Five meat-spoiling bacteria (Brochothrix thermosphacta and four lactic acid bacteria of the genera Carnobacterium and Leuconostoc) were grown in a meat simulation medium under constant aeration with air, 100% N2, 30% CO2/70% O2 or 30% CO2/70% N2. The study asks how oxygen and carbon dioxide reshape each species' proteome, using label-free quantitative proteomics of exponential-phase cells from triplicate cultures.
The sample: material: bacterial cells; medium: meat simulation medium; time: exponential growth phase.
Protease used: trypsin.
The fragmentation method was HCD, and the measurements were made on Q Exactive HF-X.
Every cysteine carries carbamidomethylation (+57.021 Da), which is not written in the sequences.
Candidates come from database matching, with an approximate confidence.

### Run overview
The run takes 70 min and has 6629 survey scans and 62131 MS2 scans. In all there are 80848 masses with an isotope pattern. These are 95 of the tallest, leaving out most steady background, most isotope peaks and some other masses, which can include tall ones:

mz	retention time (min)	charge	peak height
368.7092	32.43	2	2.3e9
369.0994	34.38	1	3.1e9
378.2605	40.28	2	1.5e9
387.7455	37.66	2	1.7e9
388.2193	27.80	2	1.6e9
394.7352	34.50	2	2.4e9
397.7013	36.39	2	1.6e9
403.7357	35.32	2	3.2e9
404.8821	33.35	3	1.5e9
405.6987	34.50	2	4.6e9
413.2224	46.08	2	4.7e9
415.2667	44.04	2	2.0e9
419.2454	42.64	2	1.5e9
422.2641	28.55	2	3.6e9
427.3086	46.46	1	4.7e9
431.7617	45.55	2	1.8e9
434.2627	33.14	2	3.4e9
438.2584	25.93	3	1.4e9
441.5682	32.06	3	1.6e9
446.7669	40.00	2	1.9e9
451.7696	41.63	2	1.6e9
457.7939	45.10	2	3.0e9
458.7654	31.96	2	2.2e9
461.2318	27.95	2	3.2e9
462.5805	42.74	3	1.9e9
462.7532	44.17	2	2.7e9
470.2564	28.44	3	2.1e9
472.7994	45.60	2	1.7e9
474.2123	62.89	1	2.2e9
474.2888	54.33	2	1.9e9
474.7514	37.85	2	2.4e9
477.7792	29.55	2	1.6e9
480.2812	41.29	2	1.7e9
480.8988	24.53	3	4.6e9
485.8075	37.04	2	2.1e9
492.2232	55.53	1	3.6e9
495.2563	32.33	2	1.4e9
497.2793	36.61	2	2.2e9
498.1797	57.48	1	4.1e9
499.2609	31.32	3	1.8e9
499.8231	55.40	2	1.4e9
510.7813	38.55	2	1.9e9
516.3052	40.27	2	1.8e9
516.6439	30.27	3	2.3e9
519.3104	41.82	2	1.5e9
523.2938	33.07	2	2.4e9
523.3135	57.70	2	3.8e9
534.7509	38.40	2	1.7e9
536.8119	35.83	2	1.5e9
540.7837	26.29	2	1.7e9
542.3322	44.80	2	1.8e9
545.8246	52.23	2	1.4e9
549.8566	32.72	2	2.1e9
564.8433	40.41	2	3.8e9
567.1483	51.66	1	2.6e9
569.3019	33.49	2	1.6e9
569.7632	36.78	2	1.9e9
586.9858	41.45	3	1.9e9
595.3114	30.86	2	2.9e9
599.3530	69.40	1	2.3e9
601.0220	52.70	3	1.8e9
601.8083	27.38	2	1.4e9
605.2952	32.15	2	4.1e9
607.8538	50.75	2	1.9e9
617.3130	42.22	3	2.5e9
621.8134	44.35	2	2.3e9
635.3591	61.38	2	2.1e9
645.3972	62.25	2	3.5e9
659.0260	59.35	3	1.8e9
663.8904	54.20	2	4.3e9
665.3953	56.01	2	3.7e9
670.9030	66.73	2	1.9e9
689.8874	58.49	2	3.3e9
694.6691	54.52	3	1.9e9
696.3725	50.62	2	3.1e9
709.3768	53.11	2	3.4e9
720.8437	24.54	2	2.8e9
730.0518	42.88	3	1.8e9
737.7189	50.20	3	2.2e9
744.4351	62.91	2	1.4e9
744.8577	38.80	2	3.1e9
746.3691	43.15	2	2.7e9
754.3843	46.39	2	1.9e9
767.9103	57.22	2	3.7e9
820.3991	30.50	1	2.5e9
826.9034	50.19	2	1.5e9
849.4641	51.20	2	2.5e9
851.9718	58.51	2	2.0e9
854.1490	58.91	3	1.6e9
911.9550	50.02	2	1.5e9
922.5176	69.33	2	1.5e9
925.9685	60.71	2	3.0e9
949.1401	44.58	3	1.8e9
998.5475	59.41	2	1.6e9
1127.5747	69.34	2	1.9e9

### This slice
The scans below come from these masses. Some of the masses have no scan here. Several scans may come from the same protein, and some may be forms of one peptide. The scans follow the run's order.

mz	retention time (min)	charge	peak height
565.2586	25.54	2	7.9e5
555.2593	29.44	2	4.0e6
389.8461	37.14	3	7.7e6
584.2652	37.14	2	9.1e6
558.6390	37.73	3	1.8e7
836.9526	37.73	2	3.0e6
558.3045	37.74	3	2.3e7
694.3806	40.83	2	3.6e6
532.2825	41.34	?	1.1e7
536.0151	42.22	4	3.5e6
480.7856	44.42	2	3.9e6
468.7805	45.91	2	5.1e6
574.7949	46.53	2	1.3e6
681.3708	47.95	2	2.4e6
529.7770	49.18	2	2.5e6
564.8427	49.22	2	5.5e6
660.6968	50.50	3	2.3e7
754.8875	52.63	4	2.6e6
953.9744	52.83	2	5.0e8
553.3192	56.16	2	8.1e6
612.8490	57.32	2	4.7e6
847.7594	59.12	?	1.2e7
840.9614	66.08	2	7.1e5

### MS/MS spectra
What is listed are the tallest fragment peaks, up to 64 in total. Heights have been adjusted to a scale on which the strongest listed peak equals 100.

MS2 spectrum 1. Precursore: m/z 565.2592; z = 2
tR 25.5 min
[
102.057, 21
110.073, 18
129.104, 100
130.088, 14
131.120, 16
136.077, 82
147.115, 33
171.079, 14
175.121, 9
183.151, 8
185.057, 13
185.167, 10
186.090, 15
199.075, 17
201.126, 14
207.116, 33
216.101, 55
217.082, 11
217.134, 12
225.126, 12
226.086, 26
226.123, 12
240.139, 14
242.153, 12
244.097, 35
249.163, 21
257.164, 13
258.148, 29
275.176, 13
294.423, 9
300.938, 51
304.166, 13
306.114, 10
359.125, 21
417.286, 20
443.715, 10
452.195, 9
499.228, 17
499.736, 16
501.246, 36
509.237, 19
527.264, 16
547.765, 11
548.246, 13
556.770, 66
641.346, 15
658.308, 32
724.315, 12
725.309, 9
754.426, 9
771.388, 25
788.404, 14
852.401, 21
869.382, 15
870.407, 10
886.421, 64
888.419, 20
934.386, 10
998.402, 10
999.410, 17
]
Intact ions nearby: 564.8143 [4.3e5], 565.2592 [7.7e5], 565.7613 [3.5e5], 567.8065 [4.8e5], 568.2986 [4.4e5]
Leading candidate: NEDIMNHEK
Reliability: very high, 99%
Peak identities:
- y1, 147.12
- y4, 527.26
- y5, 658.31
- y6, 771.39
- y7, 886.42
- y7^2, 443.72
- b2, 244.10
- b3, 359.13
- y1-H2O, 129.10
- y1-NH3, 130.09
- y2-H2O, 258.15
- y8-H2O^2, 499.23
- b2-H2O, 226.09
- a2, 216.10
- Imm-E, 102.06
- Imm-H, 110.07

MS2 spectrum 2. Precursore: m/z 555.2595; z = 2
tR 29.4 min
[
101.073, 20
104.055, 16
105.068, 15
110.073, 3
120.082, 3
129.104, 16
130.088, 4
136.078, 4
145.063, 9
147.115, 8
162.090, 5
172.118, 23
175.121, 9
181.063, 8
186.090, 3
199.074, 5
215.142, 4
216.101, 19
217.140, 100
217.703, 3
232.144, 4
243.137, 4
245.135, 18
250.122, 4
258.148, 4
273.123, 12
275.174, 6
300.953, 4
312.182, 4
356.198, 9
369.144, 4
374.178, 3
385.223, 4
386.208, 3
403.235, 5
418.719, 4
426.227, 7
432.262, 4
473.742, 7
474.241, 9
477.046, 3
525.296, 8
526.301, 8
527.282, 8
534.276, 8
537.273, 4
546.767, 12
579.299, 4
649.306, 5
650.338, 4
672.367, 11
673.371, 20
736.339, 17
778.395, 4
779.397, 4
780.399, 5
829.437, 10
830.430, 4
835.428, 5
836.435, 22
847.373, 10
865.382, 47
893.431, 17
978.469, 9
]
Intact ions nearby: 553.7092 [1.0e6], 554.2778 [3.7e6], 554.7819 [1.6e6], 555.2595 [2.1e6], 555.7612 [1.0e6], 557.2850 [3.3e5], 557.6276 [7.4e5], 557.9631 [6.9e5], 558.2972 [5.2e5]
Leading candidate: MIESDMQQK
Reliability: very high, 99%
Peak identities:
- y1, 147.12
- y2, 275.17
- y3, 403.24
- y4, 534.28
- y5, 649.31
- y6, 736.34
- y7, 865.38
- y8, 978.47
- b2, 245.14
- b3, 374.18
- y1-H2O, 129.10
- y1-NH3, 130.09
- y2-NH3, 258.15
- y3-H2O, 385.22
- y3-NH3, 386.21
- y7-H2O, 847.37
- a2, 217.14
- int. IE-CO, 215.14
- int. IE, 243.14
- Imm-Q, 101.07
- Imm-M, 104.06
Another precursor seems to contribute: SGQYFVNHR/2 at m/z 554.28, with b2 145.06, y1 175.12, b3 273.12, y2 312.18, y3 426.23, y4 525.30, y5 672.37, y6 835.43

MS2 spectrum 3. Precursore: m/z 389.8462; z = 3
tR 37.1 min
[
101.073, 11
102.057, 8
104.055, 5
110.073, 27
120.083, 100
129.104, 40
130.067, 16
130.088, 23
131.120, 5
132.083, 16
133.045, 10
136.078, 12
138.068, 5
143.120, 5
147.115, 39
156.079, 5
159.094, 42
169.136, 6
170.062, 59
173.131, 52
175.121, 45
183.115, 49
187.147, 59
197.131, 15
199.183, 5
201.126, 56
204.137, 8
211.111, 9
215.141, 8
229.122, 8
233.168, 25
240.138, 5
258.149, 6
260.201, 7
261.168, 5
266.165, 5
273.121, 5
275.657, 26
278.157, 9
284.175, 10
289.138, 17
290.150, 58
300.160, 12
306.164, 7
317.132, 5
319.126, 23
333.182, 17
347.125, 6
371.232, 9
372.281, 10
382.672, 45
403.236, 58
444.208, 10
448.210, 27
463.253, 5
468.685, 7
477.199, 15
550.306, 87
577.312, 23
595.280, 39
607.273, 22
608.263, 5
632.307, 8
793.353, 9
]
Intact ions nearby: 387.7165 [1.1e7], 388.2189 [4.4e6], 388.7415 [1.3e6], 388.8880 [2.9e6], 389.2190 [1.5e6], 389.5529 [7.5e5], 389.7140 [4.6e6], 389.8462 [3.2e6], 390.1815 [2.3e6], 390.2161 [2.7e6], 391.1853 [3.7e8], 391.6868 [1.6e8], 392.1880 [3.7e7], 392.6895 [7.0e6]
Leading candidate: TICWYCHK
Reliability: very high, 99%
Peak identities:
- y1, 147.12
- y2, 284.18
- y3, 444.21
- y4, 607.27
- y5, 793.35
- y6^2, 477.20
- b2, 215.14
- y1-H2O, 129.10
- y1-NH3, 130.09
- y2-H2O, 266.17
- y6-NH3^2, 468.69
- b2-H2O, 197.13
- a2, 187.15
- Imm-H, 110.07
- Imm-C(cam), 133.05
- Imm-Y, 136.08
- Imm-W, 159.09

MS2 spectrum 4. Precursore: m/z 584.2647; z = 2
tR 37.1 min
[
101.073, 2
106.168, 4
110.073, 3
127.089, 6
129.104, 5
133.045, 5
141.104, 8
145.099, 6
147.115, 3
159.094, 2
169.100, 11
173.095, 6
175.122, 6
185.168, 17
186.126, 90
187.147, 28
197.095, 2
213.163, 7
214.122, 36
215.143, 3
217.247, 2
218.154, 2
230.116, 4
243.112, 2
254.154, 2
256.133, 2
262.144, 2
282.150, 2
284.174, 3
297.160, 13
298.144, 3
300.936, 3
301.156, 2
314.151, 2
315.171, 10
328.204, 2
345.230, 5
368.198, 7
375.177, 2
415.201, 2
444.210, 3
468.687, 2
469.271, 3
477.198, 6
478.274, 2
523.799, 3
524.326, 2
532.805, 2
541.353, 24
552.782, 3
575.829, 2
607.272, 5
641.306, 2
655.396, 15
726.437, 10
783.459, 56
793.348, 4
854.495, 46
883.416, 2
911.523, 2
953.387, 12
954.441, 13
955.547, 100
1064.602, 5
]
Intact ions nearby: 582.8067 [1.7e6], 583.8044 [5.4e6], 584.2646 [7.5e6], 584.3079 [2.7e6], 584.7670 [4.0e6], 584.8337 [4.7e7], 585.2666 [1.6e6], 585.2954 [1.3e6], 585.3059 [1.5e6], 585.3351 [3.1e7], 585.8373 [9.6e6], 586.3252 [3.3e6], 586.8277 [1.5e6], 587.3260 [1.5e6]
The same neutral mass as scan 3, in a different charge state and at about the same time. Recurring here: scan 3's b2, y1, y2, y3, y4, y5 and y6^2.
Leading candidate: TICWYCHK
Reliability: high, 90%
Peak identities:
- y1, 147.12
- y2, 284.17
- y3, 444.21
- y4, 607.27
- y5, 793.35
- y6, 953.39
- y6^2, 477.20
- b2, 215.14
- b3, 375.18
- y1-H2O, 129.10
- y6-NH3^2, 468.69
- a2, 187.15
- Imm-H, 110.07
- Imm-C(cam), 133.05
- Imm-W, 159.09
Another precursor seems to contribute: NVTAGANPVGIR/2 at m/z 584.83, with y1 175.12, b2 214.12, b3 315.17, y3 345.23, y5 541.35, y6 655.40, y7 726.44, y8 783.46, y9 854.50, y10 955.55

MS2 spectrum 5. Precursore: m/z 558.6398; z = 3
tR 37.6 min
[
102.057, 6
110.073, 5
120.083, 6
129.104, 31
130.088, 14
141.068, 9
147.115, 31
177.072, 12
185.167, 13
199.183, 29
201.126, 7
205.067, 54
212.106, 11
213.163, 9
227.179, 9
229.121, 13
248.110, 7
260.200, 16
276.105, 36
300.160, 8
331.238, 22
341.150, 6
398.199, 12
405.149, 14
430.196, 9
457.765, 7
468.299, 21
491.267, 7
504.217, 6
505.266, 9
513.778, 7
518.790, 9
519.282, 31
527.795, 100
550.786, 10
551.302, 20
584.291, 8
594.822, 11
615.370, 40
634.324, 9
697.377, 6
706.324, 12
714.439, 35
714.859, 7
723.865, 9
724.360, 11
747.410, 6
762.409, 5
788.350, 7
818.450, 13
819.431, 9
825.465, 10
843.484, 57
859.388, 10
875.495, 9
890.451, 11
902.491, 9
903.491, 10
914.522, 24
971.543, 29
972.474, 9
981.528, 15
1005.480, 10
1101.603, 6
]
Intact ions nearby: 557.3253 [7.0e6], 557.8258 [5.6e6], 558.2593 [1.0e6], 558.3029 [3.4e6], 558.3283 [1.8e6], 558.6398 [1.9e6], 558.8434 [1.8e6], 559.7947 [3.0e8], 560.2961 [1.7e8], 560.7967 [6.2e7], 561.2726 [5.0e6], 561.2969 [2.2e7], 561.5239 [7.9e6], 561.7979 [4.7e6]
Leading candidate: IIEESPSVAISDKER picked at isotope +1
Reliability: high, 85%
Runners-up: another sequence or form [very low, 15%]
Peak identities:
- y5, 634.32
- y6, 747.41
- y7, 818.45
- y10, 1101.60
- y10^2, 551.30
- y11^2, 594.82
- y13^2, 723.87
- b2, 227.18
- y13-H2O^2, 714.86
- a2, 199.18
- Imm-E, 102.06
- y13^2 M+1, 724.36

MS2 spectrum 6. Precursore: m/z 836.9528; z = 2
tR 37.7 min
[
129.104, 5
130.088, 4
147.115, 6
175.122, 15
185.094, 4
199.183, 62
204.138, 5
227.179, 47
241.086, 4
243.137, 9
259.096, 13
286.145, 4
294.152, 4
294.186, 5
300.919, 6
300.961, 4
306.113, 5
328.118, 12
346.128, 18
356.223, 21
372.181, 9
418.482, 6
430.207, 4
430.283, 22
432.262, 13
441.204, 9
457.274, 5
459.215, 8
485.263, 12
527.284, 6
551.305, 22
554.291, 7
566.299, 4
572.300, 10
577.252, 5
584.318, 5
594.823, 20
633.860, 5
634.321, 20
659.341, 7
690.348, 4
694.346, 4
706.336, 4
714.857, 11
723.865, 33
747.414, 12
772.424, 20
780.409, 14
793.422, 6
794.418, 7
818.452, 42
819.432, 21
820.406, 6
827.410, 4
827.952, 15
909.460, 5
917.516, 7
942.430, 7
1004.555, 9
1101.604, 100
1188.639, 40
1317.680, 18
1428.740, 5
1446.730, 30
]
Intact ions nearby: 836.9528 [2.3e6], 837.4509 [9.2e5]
Leading candidate: IIEESPSVAISDKER
Reliability: very high, 99%
Peak identities:
- y1, 175.12
- y3, 432.26
- y5, 634.32
- y6, 747.41
- y7, 818.45
- y8, 917.52
- y9, 1004.56
- y10, 1101.60
- y10^2, 551.31
- y11, 1188.64
- y11^2, 594.82
- y12, 1317.68
- y12^2, 659.34
- y13, 1446.73
- y13^2, 723.87
- y14^2, 780.41
- b2, 227.18
- b3, 356.22
- b4, 485.26
- b5, 572.30
- y13-H2O^2, 714.86
- b5-H2O, 554.29
- a2, 199.18
- a4, 457.27
- prec-H2O^2, 827.95
- int. SP, 185.09
- int. EE-H2O, 241.09
- int. IE, 243.14
- int. EE, 259.10
- int. EES-H2O, 328.12
- int. EES, 346.13
- int. IEE, 372.18
- int. IEES, 459.22

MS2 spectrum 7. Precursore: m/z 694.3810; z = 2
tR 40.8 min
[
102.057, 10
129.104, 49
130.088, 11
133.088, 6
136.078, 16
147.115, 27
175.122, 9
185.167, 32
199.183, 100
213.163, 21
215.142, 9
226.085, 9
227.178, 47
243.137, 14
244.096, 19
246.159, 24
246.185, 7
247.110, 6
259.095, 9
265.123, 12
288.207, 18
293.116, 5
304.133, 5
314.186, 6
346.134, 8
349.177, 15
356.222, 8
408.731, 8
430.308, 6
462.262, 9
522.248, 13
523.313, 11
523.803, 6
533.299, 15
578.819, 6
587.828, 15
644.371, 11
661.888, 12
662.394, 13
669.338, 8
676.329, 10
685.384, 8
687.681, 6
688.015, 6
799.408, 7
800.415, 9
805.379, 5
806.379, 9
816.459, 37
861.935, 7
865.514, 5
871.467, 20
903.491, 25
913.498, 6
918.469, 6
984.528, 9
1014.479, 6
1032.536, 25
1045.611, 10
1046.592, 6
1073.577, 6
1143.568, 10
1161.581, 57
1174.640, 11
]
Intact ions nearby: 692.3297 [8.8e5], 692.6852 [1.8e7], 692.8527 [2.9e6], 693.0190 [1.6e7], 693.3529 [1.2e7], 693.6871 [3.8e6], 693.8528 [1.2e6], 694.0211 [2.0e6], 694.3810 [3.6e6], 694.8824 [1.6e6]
Relative to scan 6, the neutral mass is about 285.14 Da lighter. Shared peaks include scan 6's b2 and b3. Shifted by that mass: that scan's y3 to 147.12 (y1 here), y5 to 349.18 (y3 here), y6 to 462.26 (y4 here), y7 to 533.30 (y5 here), y10 to 816.46 (y8 here).
Leading candidate: IIEESPSVAISDK
Reliability: very high, 99%
Peak identities:
- y1, 147.12
- y3, 349.18
- y4, 462.26
- y5, 533.30
- y8, 816.46
- y8^2, 408.73
- y9, 903.49
- y10, 1032.54
- y11, 1161.58
- b2, 227.18
- b3, 356.22
- y1-H2O, 129.10
- y1-NH3, 130.09
- y11-H2O, 1143.57
- a2, 199.18
- int. IE-CO, 215.14
- int. IE, 243.14
- int. EE, 259.10
- Imm-E, 102.06

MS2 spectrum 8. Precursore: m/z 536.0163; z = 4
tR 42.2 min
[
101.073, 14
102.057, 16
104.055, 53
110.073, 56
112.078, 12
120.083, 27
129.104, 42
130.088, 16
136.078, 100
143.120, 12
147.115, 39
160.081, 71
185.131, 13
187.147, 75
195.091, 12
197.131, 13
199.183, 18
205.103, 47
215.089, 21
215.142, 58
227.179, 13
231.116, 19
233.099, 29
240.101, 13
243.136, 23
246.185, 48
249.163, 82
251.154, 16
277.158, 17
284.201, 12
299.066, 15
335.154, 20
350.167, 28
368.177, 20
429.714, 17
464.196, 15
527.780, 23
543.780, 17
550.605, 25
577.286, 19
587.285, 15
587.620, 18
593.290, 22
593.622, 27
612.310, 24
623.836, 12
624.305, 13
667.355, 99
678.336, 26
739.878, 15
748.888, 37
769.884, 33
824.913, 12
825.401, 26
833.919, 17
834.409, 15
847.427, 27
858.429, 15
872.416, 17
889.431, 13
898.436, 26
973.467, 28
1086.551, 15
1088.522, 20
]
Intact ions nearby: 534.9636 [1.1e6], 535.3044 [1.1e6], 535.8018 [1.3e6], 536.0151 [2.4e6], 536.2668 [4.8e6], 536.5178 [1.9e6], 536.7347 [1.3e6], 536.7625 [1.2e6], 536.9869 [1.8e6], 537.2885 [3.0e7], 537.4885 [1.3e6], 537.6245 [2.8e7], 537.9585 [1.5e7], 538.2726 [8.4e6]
Leading candidate: MTLEQSDIHLTGHTIECR
Reliability: very high, 99%
Peak identities:
- y2, 335.15
- y3, 464.20
- y4, 577.29
- y5, 678.34
- y7, 872.42
- y8, 973.47
- y9, 1086.55
- y9^2, 543.78
- y10^2, 612.31
- y13^2, 769.88
- y14^2, 833.92
- y15^2, 898.44
- b2, 233.10
- y14-H2O^2, 824.91
- y14-NH3^2, 825.40
- y15-H2O^2, 889.43
- b2-H2O, 215.09
- a2, 205.10
- Imm-Q, 101.07
- Imm-E, 102.06
- Imm-M, 104.06
- Imm-H, 110.07

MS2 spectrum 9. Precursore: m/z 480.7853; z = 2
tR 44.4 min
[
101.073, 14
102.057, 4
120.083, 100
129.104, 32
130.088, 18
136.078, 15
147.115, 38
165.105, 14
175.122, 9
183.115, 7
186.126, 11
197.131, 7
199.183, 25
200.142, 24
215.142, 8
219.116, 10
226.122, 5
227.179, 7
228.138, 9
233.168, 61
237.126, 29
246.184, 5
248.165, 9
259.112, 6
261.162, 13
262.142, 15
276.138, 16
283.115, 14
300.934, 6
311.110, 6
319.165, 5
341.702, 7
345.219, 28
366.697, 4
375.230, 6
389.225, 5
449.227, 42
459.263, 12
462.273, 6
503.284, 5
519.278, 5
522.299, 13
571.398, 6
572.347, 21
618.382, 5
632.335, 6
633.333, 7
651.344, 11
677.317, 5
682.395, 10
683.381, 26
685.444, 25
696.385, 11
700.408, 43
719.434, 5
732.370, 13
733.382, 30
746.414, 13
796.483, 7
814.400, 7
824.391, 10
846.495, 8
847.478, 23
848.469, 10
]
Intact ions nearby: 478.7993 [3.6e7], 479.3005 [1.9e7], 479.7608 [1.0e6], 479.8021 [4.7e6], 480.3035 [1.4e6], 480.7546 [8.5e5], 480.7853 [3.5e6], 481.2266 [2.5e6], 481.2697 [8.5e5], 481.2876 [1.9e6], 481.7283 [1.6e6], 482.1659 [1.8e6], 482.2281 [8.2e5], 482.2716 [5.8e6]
Leading candidate: LFQLNPTK
Reliability: very high, 99%
Peak identities:
- y1, 147.12
- y2, 248.17
- y3, 345.22
- y4, 459.26
- y5, 572.35
- y6, 700.41
- y7, 847.48
- b2, 261.16
- b3, 389.23
- y1-H2O, 129.10
- y1-NH3, 130.09
- y6-H2O, 682.40
- y6-NH3, 683.38
- y6-H2O^2, 341.70
- b6-NH3, 696.39
- a2, 233.17
- int. LN-CO, 200.14
- int. LN, 228.14
- int. FQ, 276.14
- Imm-Q, 101.07
- Imm-F, 120.08

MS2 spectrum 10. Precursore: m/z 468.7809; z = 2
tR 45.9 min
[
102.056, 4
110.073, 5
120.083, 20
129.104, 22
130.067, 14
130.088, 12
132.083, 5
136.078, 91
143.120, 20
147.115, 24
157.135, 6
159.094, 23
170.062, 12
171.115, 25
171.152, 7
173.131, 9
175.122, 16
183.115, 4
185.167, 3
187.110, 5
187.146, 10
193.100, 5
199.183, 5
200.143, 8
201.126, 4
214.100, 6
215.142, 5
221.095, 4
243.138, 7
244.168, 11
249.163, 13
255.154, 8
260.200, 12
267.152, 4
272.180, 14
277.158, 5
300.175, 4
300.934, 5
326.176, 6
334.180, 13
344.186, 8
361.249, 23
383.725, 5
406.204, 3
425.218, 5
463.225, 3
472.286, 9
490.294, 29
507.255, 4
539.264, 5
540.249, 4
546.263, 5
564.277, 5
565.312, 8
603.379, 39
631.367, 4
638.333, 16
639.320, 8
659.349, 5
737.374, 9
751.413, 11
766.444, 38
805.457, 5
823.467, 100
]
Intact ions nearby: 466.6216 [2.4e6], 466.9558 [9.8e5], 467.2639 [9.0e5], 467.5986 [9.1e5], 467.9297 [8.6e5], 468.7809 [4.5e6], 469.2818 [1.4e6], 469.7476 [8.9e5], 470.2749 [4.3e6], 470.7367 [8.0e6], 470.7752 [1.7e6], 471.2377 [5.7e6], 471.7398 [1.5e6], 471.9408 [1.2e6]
Leading candidate: LGYLETLK
Reliability: very high, 99%
Peak identities:
- y1, 147.12
- y2, 260.20
- y3, 361.25
- y4, 490.29
- y5, 603.38
- y6, 766.44
- y6^2, 383.73
- y7, 823.47
- b2, 171.12
- b3, 334.18
- y1-H2O, 129.10
- y1-NH3, 130.09
- y4-H2O, 472.29
- y7-H2O, 805.46
- b6-H2O, 659.35
- a2, 143.12
- int. TL-CO, 187.15
- int. GY-CO, 193.10
- int. TL, 215.14
- int. GY, 221.10
- int. LE, 243.14
- int. YL-CO, 249.16
- int. YL, 277.16
- int. LET-H2O, 326.18
- int. LET, 344.19
- int. YLE, 406.20
- int. GYLE, 463.23
- int. YLET, 507.26
- Imm-E, 102.06
- Imm-Y, 136.08

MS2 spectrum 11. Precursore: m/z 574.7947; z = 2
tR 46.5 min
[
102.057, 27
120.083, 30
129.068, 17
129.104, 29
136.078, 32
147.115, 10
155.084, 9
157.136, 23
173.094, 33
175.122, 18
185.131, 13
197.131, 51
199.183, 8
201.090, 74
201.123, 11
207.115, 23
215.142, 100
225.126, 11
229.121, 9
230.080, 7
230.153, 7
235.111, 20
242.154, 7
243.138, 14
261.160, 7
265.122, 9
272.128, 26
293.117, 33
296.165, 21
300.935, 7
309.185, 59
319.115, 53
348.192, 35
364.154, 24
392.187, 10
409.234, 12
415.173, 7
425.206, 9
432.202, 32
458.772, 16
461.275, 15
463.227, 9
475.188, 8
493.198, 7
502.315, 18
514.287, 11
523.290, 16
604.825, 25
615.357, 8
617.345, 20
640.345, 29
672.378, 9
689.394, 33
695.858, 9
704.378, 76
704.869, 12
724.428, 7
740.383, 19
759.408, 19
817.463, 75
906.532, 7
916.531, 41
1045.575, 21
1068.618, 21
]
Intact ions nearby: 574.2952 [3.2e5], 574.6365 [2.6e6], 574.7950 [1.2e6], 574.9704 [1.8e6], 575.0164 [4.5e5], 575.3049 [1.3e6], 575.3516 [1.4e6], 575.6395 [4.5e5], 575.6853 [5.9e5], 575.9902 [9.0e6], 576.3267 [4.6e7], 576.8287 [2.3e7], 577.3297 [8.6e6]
Leading candidate: unknown

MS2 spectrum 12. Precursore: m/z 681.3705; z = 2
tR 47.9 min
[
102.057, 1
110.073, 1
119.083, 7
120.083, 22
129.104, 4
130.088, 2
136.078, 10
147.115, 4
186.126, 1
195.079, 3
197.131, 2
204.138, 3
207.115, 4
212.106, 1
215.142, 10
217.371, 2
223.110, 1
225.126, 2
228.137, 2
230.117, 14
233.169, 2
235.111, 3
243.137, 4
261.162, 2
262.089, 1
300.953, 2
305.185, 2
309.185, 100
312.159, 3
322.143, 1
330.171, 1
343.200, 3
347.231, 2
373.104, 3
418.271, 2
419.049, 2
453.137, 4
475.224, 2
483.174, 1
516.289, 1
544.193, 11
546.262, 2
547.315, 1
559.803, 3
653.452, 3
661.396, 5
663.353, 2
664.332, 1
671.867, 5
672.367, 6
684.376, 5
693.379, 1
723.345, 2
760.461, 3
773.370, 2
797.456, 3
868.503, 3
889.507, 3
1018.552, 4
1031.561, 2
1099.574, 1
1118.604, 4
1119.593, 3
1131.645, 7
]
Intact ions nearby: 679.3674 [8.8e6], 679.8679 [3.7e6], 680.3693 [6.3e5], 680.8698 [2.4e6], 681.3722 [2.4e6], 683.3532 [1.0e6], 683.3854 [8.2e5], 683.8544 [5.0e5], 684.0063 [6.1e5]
Leading candidate: ELSYAIHELTGK picked at isotope +1
Reliability: very high, 99%
Peak identities:
- y1, 147.12
- y2, 204.14
- y3, 305.19
- y4, 418.27
- y5, 547.32
- y6, 684.38
- y7, 797.46
- y8, 868.50
- y9, 1031.56
- y9^2, 516.29
- y10, 1118.60
- y10^2, 559.80
- b2, 243.14
- b3, 330.17
- y1-H2O, 129.10
- y1-NH3, 130.09
- y2-H2O, 186.13
- b2-H2O, 225.13
- b3-H2O, 312.16
- b4-H2O, 475.22
- b5-H2O, 546.26
- a1, 102.06
- a2, 215.14
- prec-H2O^2, 671.87
- int. SYA, 322.14
- Imm-H, 110.07
- Imm-Y, 136.08
- prec-H2O^2 M+1, 672.37

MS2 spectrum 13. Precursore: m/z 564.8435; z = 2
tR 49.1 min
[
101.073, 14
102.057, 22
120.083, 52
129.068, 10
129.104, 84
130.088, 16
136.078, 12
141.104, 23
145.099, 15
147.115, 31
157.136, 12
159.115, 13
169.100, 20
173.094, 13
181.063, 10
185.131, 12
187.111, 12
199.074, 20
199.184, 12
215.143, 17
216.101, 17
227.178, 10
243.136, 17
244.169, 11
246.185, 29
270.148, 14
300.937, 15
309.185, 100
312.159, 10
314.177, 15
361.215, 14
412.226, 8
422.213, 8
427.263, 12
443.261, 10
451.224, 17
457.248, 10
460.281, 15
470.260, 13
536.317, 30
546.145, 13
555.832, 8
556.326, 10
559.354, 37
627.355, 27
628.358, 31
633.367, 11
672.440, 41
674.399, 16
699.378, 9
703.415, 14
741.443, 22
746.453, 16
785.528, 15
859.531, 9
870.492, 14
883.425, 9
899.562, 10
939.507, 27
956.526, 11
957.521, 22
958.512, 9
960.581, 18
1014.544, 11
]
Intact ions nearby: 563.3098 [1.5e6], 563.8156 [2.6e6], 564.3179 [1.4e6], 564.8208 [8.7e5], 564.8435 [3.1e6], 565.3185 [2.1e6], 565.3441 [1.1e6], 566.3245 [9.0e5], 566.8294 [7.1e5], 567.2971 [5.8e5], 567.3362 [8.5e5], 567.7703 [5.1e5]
Leading candidate: GATNLIVVDVK
Reliability: very high, 99%
Peak identities:
- y1, 147.12
- y2, 246.19
- y3, 361.22
- y4, 460.28
- y5, 559.35
- y6, 672.44
- y7, 785.53
- y8, 899.56
- b2, 129.07
- b5, 457.25
- y1-H2O, 129.10
- y1-NH3, 130.09
- y4-NH3, 443.26
- a2, 101.07
- prec-H2O^2, 555.83
- prec-NH3^2, 556.33
- int. VVD, 314.18
- int. IVVD, 427.26

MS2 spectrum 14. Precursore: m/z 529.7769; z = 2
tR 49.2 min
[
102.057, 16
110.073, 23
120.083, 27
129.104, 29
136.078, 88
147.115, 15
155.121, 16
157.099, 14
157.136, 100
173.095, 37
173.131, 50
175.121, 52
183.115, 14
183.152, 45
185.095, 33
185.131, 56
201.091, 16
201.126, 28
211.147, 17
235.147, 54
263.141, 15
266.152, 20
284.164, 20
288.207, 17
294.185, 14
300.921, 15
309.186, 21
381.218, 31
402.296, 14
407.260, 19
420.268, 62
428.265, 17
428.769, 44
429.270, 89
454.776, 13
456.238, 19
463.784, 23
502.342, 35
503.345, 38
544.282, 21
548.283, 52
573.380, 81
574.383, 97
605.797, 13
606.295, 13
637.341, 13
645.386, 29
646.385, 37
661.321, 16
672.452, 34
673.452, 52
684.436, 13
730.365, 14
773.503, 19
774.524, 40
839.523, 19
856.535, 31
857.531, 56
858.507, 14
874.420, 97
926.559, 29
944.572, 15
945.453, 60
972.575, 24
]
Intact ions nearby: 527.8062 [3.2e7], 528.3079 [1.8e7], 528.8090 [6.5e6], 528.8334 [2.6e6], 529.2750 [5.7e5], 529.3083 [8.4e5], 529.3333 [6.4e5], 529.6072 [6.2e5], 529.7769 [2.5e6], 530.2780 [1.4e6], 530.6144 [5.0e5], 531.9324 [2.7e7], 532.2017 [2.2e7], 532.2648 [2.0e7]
Leading candidate: LAGSWYSFK
Reliability: very high, 99%
Peak identities:
- y1, 147.12
- y2, 294.19
- y3, 381.22
- y4, 544.28
- y5, 730.37
- y7, 874.42
- y8, 945.45
- b2, 185.13
- y1-H2O, 129.10
- a2, 157.14
- Imm-F, 120.08
- Imm-Y, 136.08

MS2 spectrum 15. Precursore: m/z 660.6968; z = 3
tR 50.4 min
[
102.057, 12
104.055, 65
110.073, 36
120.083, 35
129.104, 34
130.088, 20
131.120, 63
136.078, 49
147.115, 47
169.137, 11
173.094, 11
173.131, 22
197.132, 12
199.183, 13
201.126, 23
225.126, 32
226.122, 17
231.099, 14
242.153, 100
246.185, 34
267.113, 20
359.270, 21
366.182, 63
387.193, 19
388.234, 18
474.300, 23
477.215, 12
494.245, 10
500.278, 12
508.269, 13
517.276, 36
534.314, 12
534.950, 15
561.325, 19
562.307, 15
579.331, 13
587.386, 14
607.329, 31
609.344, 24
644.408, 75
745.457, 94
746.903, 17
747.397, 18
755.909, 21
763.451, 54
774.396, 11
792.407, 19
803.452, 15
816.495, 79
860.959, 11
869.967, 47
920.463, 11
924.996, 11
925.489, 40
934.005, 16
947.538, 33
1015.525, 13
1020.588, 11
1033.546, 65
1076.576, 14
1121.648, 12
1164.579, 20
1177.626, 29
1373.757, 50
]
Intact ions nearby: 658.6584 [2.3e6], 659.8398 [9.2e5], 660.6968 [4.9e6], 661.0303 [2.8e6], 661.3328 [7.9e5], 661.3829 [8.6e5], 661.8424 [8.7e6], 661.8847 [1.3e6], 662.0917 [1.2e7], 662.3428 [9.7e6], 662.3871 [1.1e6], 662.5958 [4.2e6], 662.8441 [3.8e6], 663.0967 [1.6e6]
Leading candidate: IQVEHPVTEMATGIDIVK
Reliability: very high, 99%
Peak identities:
- y1, 147.12
- y2, 246.19
- y3, 359.27
- y4, 474.30
- y5, 587.39
- y6, 644.41
- y7, 745.46
- y8, 816.50
- y9, 947.54
- y10, 1076.58
- y11, 1177.63
- y13, 1373.76
- y14^2, 755.91
- y16^2, 869.97
- y17^2, 934.01
- b2, 242.15
- b5, 607.33
- b7, 803.45
- b9, 1033.55
- b9^2, 517.28
- b10, 1164.58
- y1-H2O, 129.10
- y1-NH3, 130.09
- y14-H2O^2, 746.90
- y14-NH3^2, 747.40
- y16-H2O^2, 860.96
- y17-H2O^2, 925.00
- y17-NH3^2, 925.49
- b2-NH3, 225.13
- b9-H2O^2, 508.27
- a5, 579.33
- int. PV-CO, 169.14
- int. AT, 173.09
- int. VT-CO, 173.13
- int. PV, 197.13
- int. VT, 201.13
- int. TE, 231.10
- int. EH, 267.11
- int. VEH, 366.18
- int. TGID, 387.19
- int. QVEH, 494.25
- Imm-E, 102.06
- Imm-M, 104.06
- Imm-H, 110.07

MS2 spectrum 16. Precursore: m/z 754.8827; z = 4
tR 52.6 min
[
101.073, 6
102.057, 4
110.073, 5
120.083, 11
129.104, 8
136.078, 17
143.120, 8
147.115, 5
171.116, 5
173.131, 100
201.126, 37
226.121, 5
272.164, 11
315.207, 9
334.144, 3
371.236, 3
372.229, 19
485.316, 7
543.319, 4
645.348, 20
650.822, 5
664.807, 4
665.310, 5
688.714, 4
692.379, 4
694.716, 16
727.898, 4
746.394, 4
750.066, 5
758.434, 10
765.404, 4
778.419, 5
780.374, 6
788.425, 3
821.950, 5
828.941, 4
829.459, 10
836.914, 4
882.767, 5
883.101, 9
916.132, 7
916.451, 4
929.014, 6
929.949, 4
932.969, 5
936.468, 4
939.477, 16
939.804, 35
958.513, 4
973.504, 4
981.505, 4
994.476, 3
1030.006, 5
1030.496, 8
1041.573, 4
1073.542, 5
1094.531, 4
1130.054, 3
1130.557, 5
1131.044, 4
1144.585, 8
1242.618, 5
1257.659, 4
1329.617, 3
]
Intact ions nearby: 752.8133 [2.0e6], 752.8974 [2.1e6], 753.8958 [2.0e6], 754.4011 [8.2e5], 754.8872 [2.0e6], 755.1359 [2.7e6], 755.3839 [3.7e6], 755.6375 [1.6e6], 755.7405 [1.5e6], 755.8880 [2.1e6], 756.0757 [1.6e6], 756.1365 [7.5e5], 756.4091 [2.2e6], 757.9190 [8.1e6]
Leading candidate: TVAVYSEADKDALHMQLADEAICIGPAK
Reliability: very high, 99%
Peak identities:
- y1, 147.12
- y3, 315.21
- y4, 372.23
- y5, 485.32
- y6, 645.35
- y7, 758.43
- y9, 958.51
- y10, 1073.54
- y11, 1144.59
- y12, 1257.66
- y24^3, 882.77
- y26^3, 939.48
- b2, 201.13
- b3, 272.16
- b4, 371.24
- b19^2, 1030.01
- b20^2, 1094.53
- b21^2, 1130.05
- y1-H2O, 129.10
- a2, 173.13
- int. VA-CO, 143.12
- int. VA, 171.12
- int. GPA, 226.12
- Imm-Q, 101.07
- Imm-E, 102.06
- Imm-H, 110.07
- Imm-Y, 136.08
- y24^3 M+1, 883.10
- y26^3 M+1, 939.80
- b21^2 M+1, 1130.56

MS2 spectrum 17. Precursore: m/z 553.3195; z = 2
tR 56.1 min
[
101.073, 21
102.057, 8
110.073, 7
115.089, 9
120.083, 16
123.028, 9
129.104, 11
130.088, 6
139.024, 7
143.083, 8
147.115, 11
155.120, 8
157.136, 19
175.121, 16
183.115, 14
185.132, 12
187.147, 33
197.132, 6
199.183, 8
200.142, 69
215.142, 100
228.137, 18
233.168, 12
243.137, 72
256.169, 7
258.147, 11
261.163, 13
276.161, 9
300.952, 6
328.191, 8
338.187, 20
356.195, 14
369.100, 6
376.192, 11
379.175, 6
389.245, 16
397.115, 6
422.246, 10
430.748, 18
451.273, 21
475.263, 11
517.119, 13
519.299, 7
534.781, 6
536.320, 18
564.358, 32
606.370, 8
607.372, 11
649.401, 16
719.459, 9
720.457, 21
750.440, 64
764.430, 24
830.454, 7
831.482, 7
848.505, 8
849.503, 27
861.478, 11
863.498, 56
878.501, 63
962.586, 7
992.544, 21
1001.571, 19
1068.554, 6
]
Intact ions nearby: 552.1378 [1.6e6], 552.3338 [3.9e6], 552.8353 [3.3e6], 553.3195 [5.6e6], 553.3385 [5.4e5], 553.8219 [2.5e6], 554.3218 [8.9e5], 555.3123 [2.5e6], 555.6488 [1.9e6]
Leading candidate: NLQWLIYR
Reliability: very high, 99%
Peak identities:
- y1, 175.12
- y2, 338.19
- y3, 451.27
- y4, 564.36
- y5, 750.44
- y6, 878.50
- b2, 228.14
- b3, 356.20
- y6-NH3, 861.48
- a2, 200.14
- Imm-Q, 101.07
Another precursor seems to contribute: AAIELALFQK/2 at m/z 552.33, with b2 143.08, y1 147.12, b3 256.17, y3 422.25, y5 606.37, y6 719.46, y7 848.51

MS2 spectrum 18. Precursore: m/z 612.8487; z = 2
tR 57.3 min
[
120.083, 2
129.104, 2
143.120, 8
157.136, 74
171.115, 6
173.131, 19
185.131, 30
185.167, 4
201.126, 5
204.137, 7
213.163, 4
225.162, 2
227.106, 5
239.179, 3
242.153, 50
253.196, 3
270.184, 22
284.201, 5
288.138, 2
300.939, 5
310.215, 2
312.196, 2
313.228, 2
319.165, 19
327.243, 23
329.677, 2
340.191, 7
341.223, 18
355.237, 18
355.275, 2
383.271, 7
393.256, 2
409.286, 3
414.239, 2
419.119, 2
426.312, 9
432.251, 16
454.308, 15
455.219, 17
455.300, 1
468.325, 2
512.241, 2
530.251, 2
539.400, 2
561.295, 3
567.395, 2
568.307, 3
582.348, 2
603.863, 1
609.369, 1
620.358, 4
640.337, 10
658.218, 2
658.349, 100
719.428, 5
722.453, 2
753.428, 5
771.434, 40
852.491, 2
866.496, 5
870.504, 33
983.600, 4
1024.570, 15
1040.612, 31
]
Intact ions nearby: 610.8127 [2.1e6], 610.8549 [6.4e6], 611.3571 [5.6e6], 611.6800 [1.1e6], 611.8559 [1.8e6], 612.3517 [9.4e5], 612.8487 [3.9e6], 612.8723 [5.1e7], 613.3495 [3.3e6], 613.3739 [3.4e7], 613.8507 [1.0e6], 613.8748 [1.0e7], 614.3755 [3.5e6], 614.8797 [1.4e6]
Leading candidate: TVGTFVFNALR
Reliability: high, 90%
Peak identities:
- y5, 620.36
- y6, 719.43
- y7, 866.50
- y9, 1024.57
- b2, 201.13
- a2, 173.13
- Imm-F, 120.08
Another precursor seems to contribute: AIGLVIPELNGK/2 at m/z 612.38, with b2 185.13, y2 204.14, b3 242.15, b4 355.24, b5 454.31, b6 567.40

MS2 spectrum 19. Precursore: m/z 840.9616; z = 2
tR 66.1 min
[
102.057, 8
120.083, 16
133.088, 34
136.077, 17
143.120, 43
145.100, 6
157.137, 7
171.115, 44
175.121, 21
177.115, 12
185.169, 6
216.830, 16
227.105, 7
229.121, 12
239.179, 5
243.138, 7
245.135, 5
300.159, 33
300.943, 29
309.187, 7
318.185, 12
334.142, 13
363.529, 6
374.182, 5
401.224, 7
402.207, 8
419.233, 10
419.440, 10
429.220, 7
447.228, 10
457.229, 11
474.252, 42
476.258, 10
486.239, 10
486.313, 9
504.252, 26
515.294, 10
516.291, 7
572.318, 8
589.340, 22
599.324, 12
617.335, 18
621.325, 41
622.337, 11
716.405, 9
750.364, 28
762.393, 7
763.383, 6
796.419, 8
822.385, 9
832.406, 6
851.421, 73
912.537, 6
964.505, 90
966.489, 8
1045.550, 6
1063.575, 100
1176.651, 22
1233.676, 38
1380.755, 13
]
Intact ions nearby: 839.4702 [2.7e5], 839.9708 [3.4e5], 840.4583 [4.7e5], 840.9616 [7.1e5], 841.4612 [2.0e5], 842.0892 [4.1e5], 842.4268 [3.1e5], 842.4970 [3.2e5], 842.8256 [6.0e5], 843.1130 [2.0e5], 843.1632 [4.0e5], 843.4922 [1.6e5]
Leading candidate: GIEFGIVLTEFPAMR picked at isotope +1
Reliability: very high, 99%
Peak identities:
- y1, 175.12
- y4, 474.25
- y5, 621.33
- y6, 750.36
- y7, 851.42
- y8, 964.51
- y9, 1063.58
- y10, 1176.65
- y11, 1233.68
- y12, 1380.76
- b2, 171.12
- b3, 300.16
- b4, 447.23
- b5, 504.25
- b6, 617.34
- b7, 716.41
- y4-NH3, 457.23
- y9-H2O, 1045.55
- b4-H2O, 429.22
- b5-H2O, 486.24
- b6-H2O, 599.32
- b9-H2O, 912.54
- a2, 143.12
- a4, 419.23
- a5, 476.26
- a6, 589.34
- int. IE, 243.14
- int. FGI, 318.19
- int. EFG, 334.14
- Imm-E, 102.06
- Imm-F, 120.08

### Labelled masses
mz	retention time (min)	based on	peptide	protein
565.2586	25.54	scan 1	NEDIMNHEK	Patatin-like phospholipase family protein (A0AAW9KE15)
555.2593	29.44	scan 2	MIESDMQQK	Patatin-like phospholipase family protein (A0AAW9KE15)
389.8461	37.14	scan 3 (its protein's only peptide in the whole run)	TICWYCHK	tdk (rests on one peptide)
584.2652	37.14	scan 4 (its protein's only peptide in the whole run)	TICWYCHK	tdk (rests on one peptide)
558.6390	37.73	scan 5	IIEESPSVAISDKER picked at isotope +1	Biotin carboxylase (A0AAW9JXJ6)
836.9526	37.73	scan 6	IIEESPSVAISDKER	Biotin carboxylase (A0AAW9JXJ6)
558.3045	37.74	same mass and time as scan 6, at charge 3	IIEESPSVAISDKER	Biotin carboxylase (A0AAW9JXJ6)
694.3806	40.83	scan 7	IIEESPSVAISDK	Biotin carboxylase (A0AAW9JXJ6)
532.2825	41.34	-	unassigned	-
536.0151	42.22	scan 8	MTLEQSDIHLTGHTIECR	Biotin carboxylase (A0AAW9JXJ6)
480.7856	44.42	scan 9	LFQLNPTK	Patatin-like phospholipase family protein (A0AAW9KE15)
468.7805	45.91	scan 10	LGYLETLK	Patatin-like phospholipase family protein (A0AAW9KE15)
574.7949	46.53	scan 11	unassigned	-
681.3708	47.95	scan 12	ELSYAIHELTGK picked at isotope +1	Patatin-like phospholipase family protein (A0AAW9KE15)
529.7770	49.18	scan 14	LAGSWYSFK	Patatin-like phospholipase family protein (A0AAW9KE15)
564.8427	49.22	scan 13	GATNLIVVDVK	Patatin-like phospholipase family protein (A0AAW9KE15)
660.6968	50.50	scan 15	IQVEHPVTEMATGIDIVK	Biotin carboxylase (A0AAW9JXJ6)
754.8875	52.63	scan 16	TVAVYSEADKDALHMQLADEAICIGPAK	Biotin carboxylase (A0AAW9JXJ6)
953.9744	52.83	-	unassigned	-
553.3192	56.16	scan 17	NLQWLIYR	Patatin-like phospholipase family protein (A0AAW9KE15)
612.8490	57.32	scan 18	TVGTFVFNALR	Patatin-like phospholipase family protein (A0AAW9KE15)
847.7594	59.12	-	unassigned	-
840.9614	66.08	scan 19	GIEFGIVLTEFPAMR picked at isotope +1	Patatin-like phospholipase family protein (A0AAW9KE15)

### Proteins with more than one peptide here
- Scans 1, 2, 9, 10, 12, 13, 14, 17, 18 and 19: 10 peptides of Patatin-like phospholipase family protein (RAK27_17120, A0AAW9KE15). These scans cover residues 1-9, 98-108, 135-149, 205-215, 257-264, 269-286, 333-352 and 430-437 of its 456 residues.
- Scans 5, 6, 7, 8, 15 and 16: 5 peptides of Biotin carboxylase (RAK27_06110, A0AAW9JXJ6). These scans cover residues 28-55, 238-252, 292-309 and 320-337 of its 454 residues.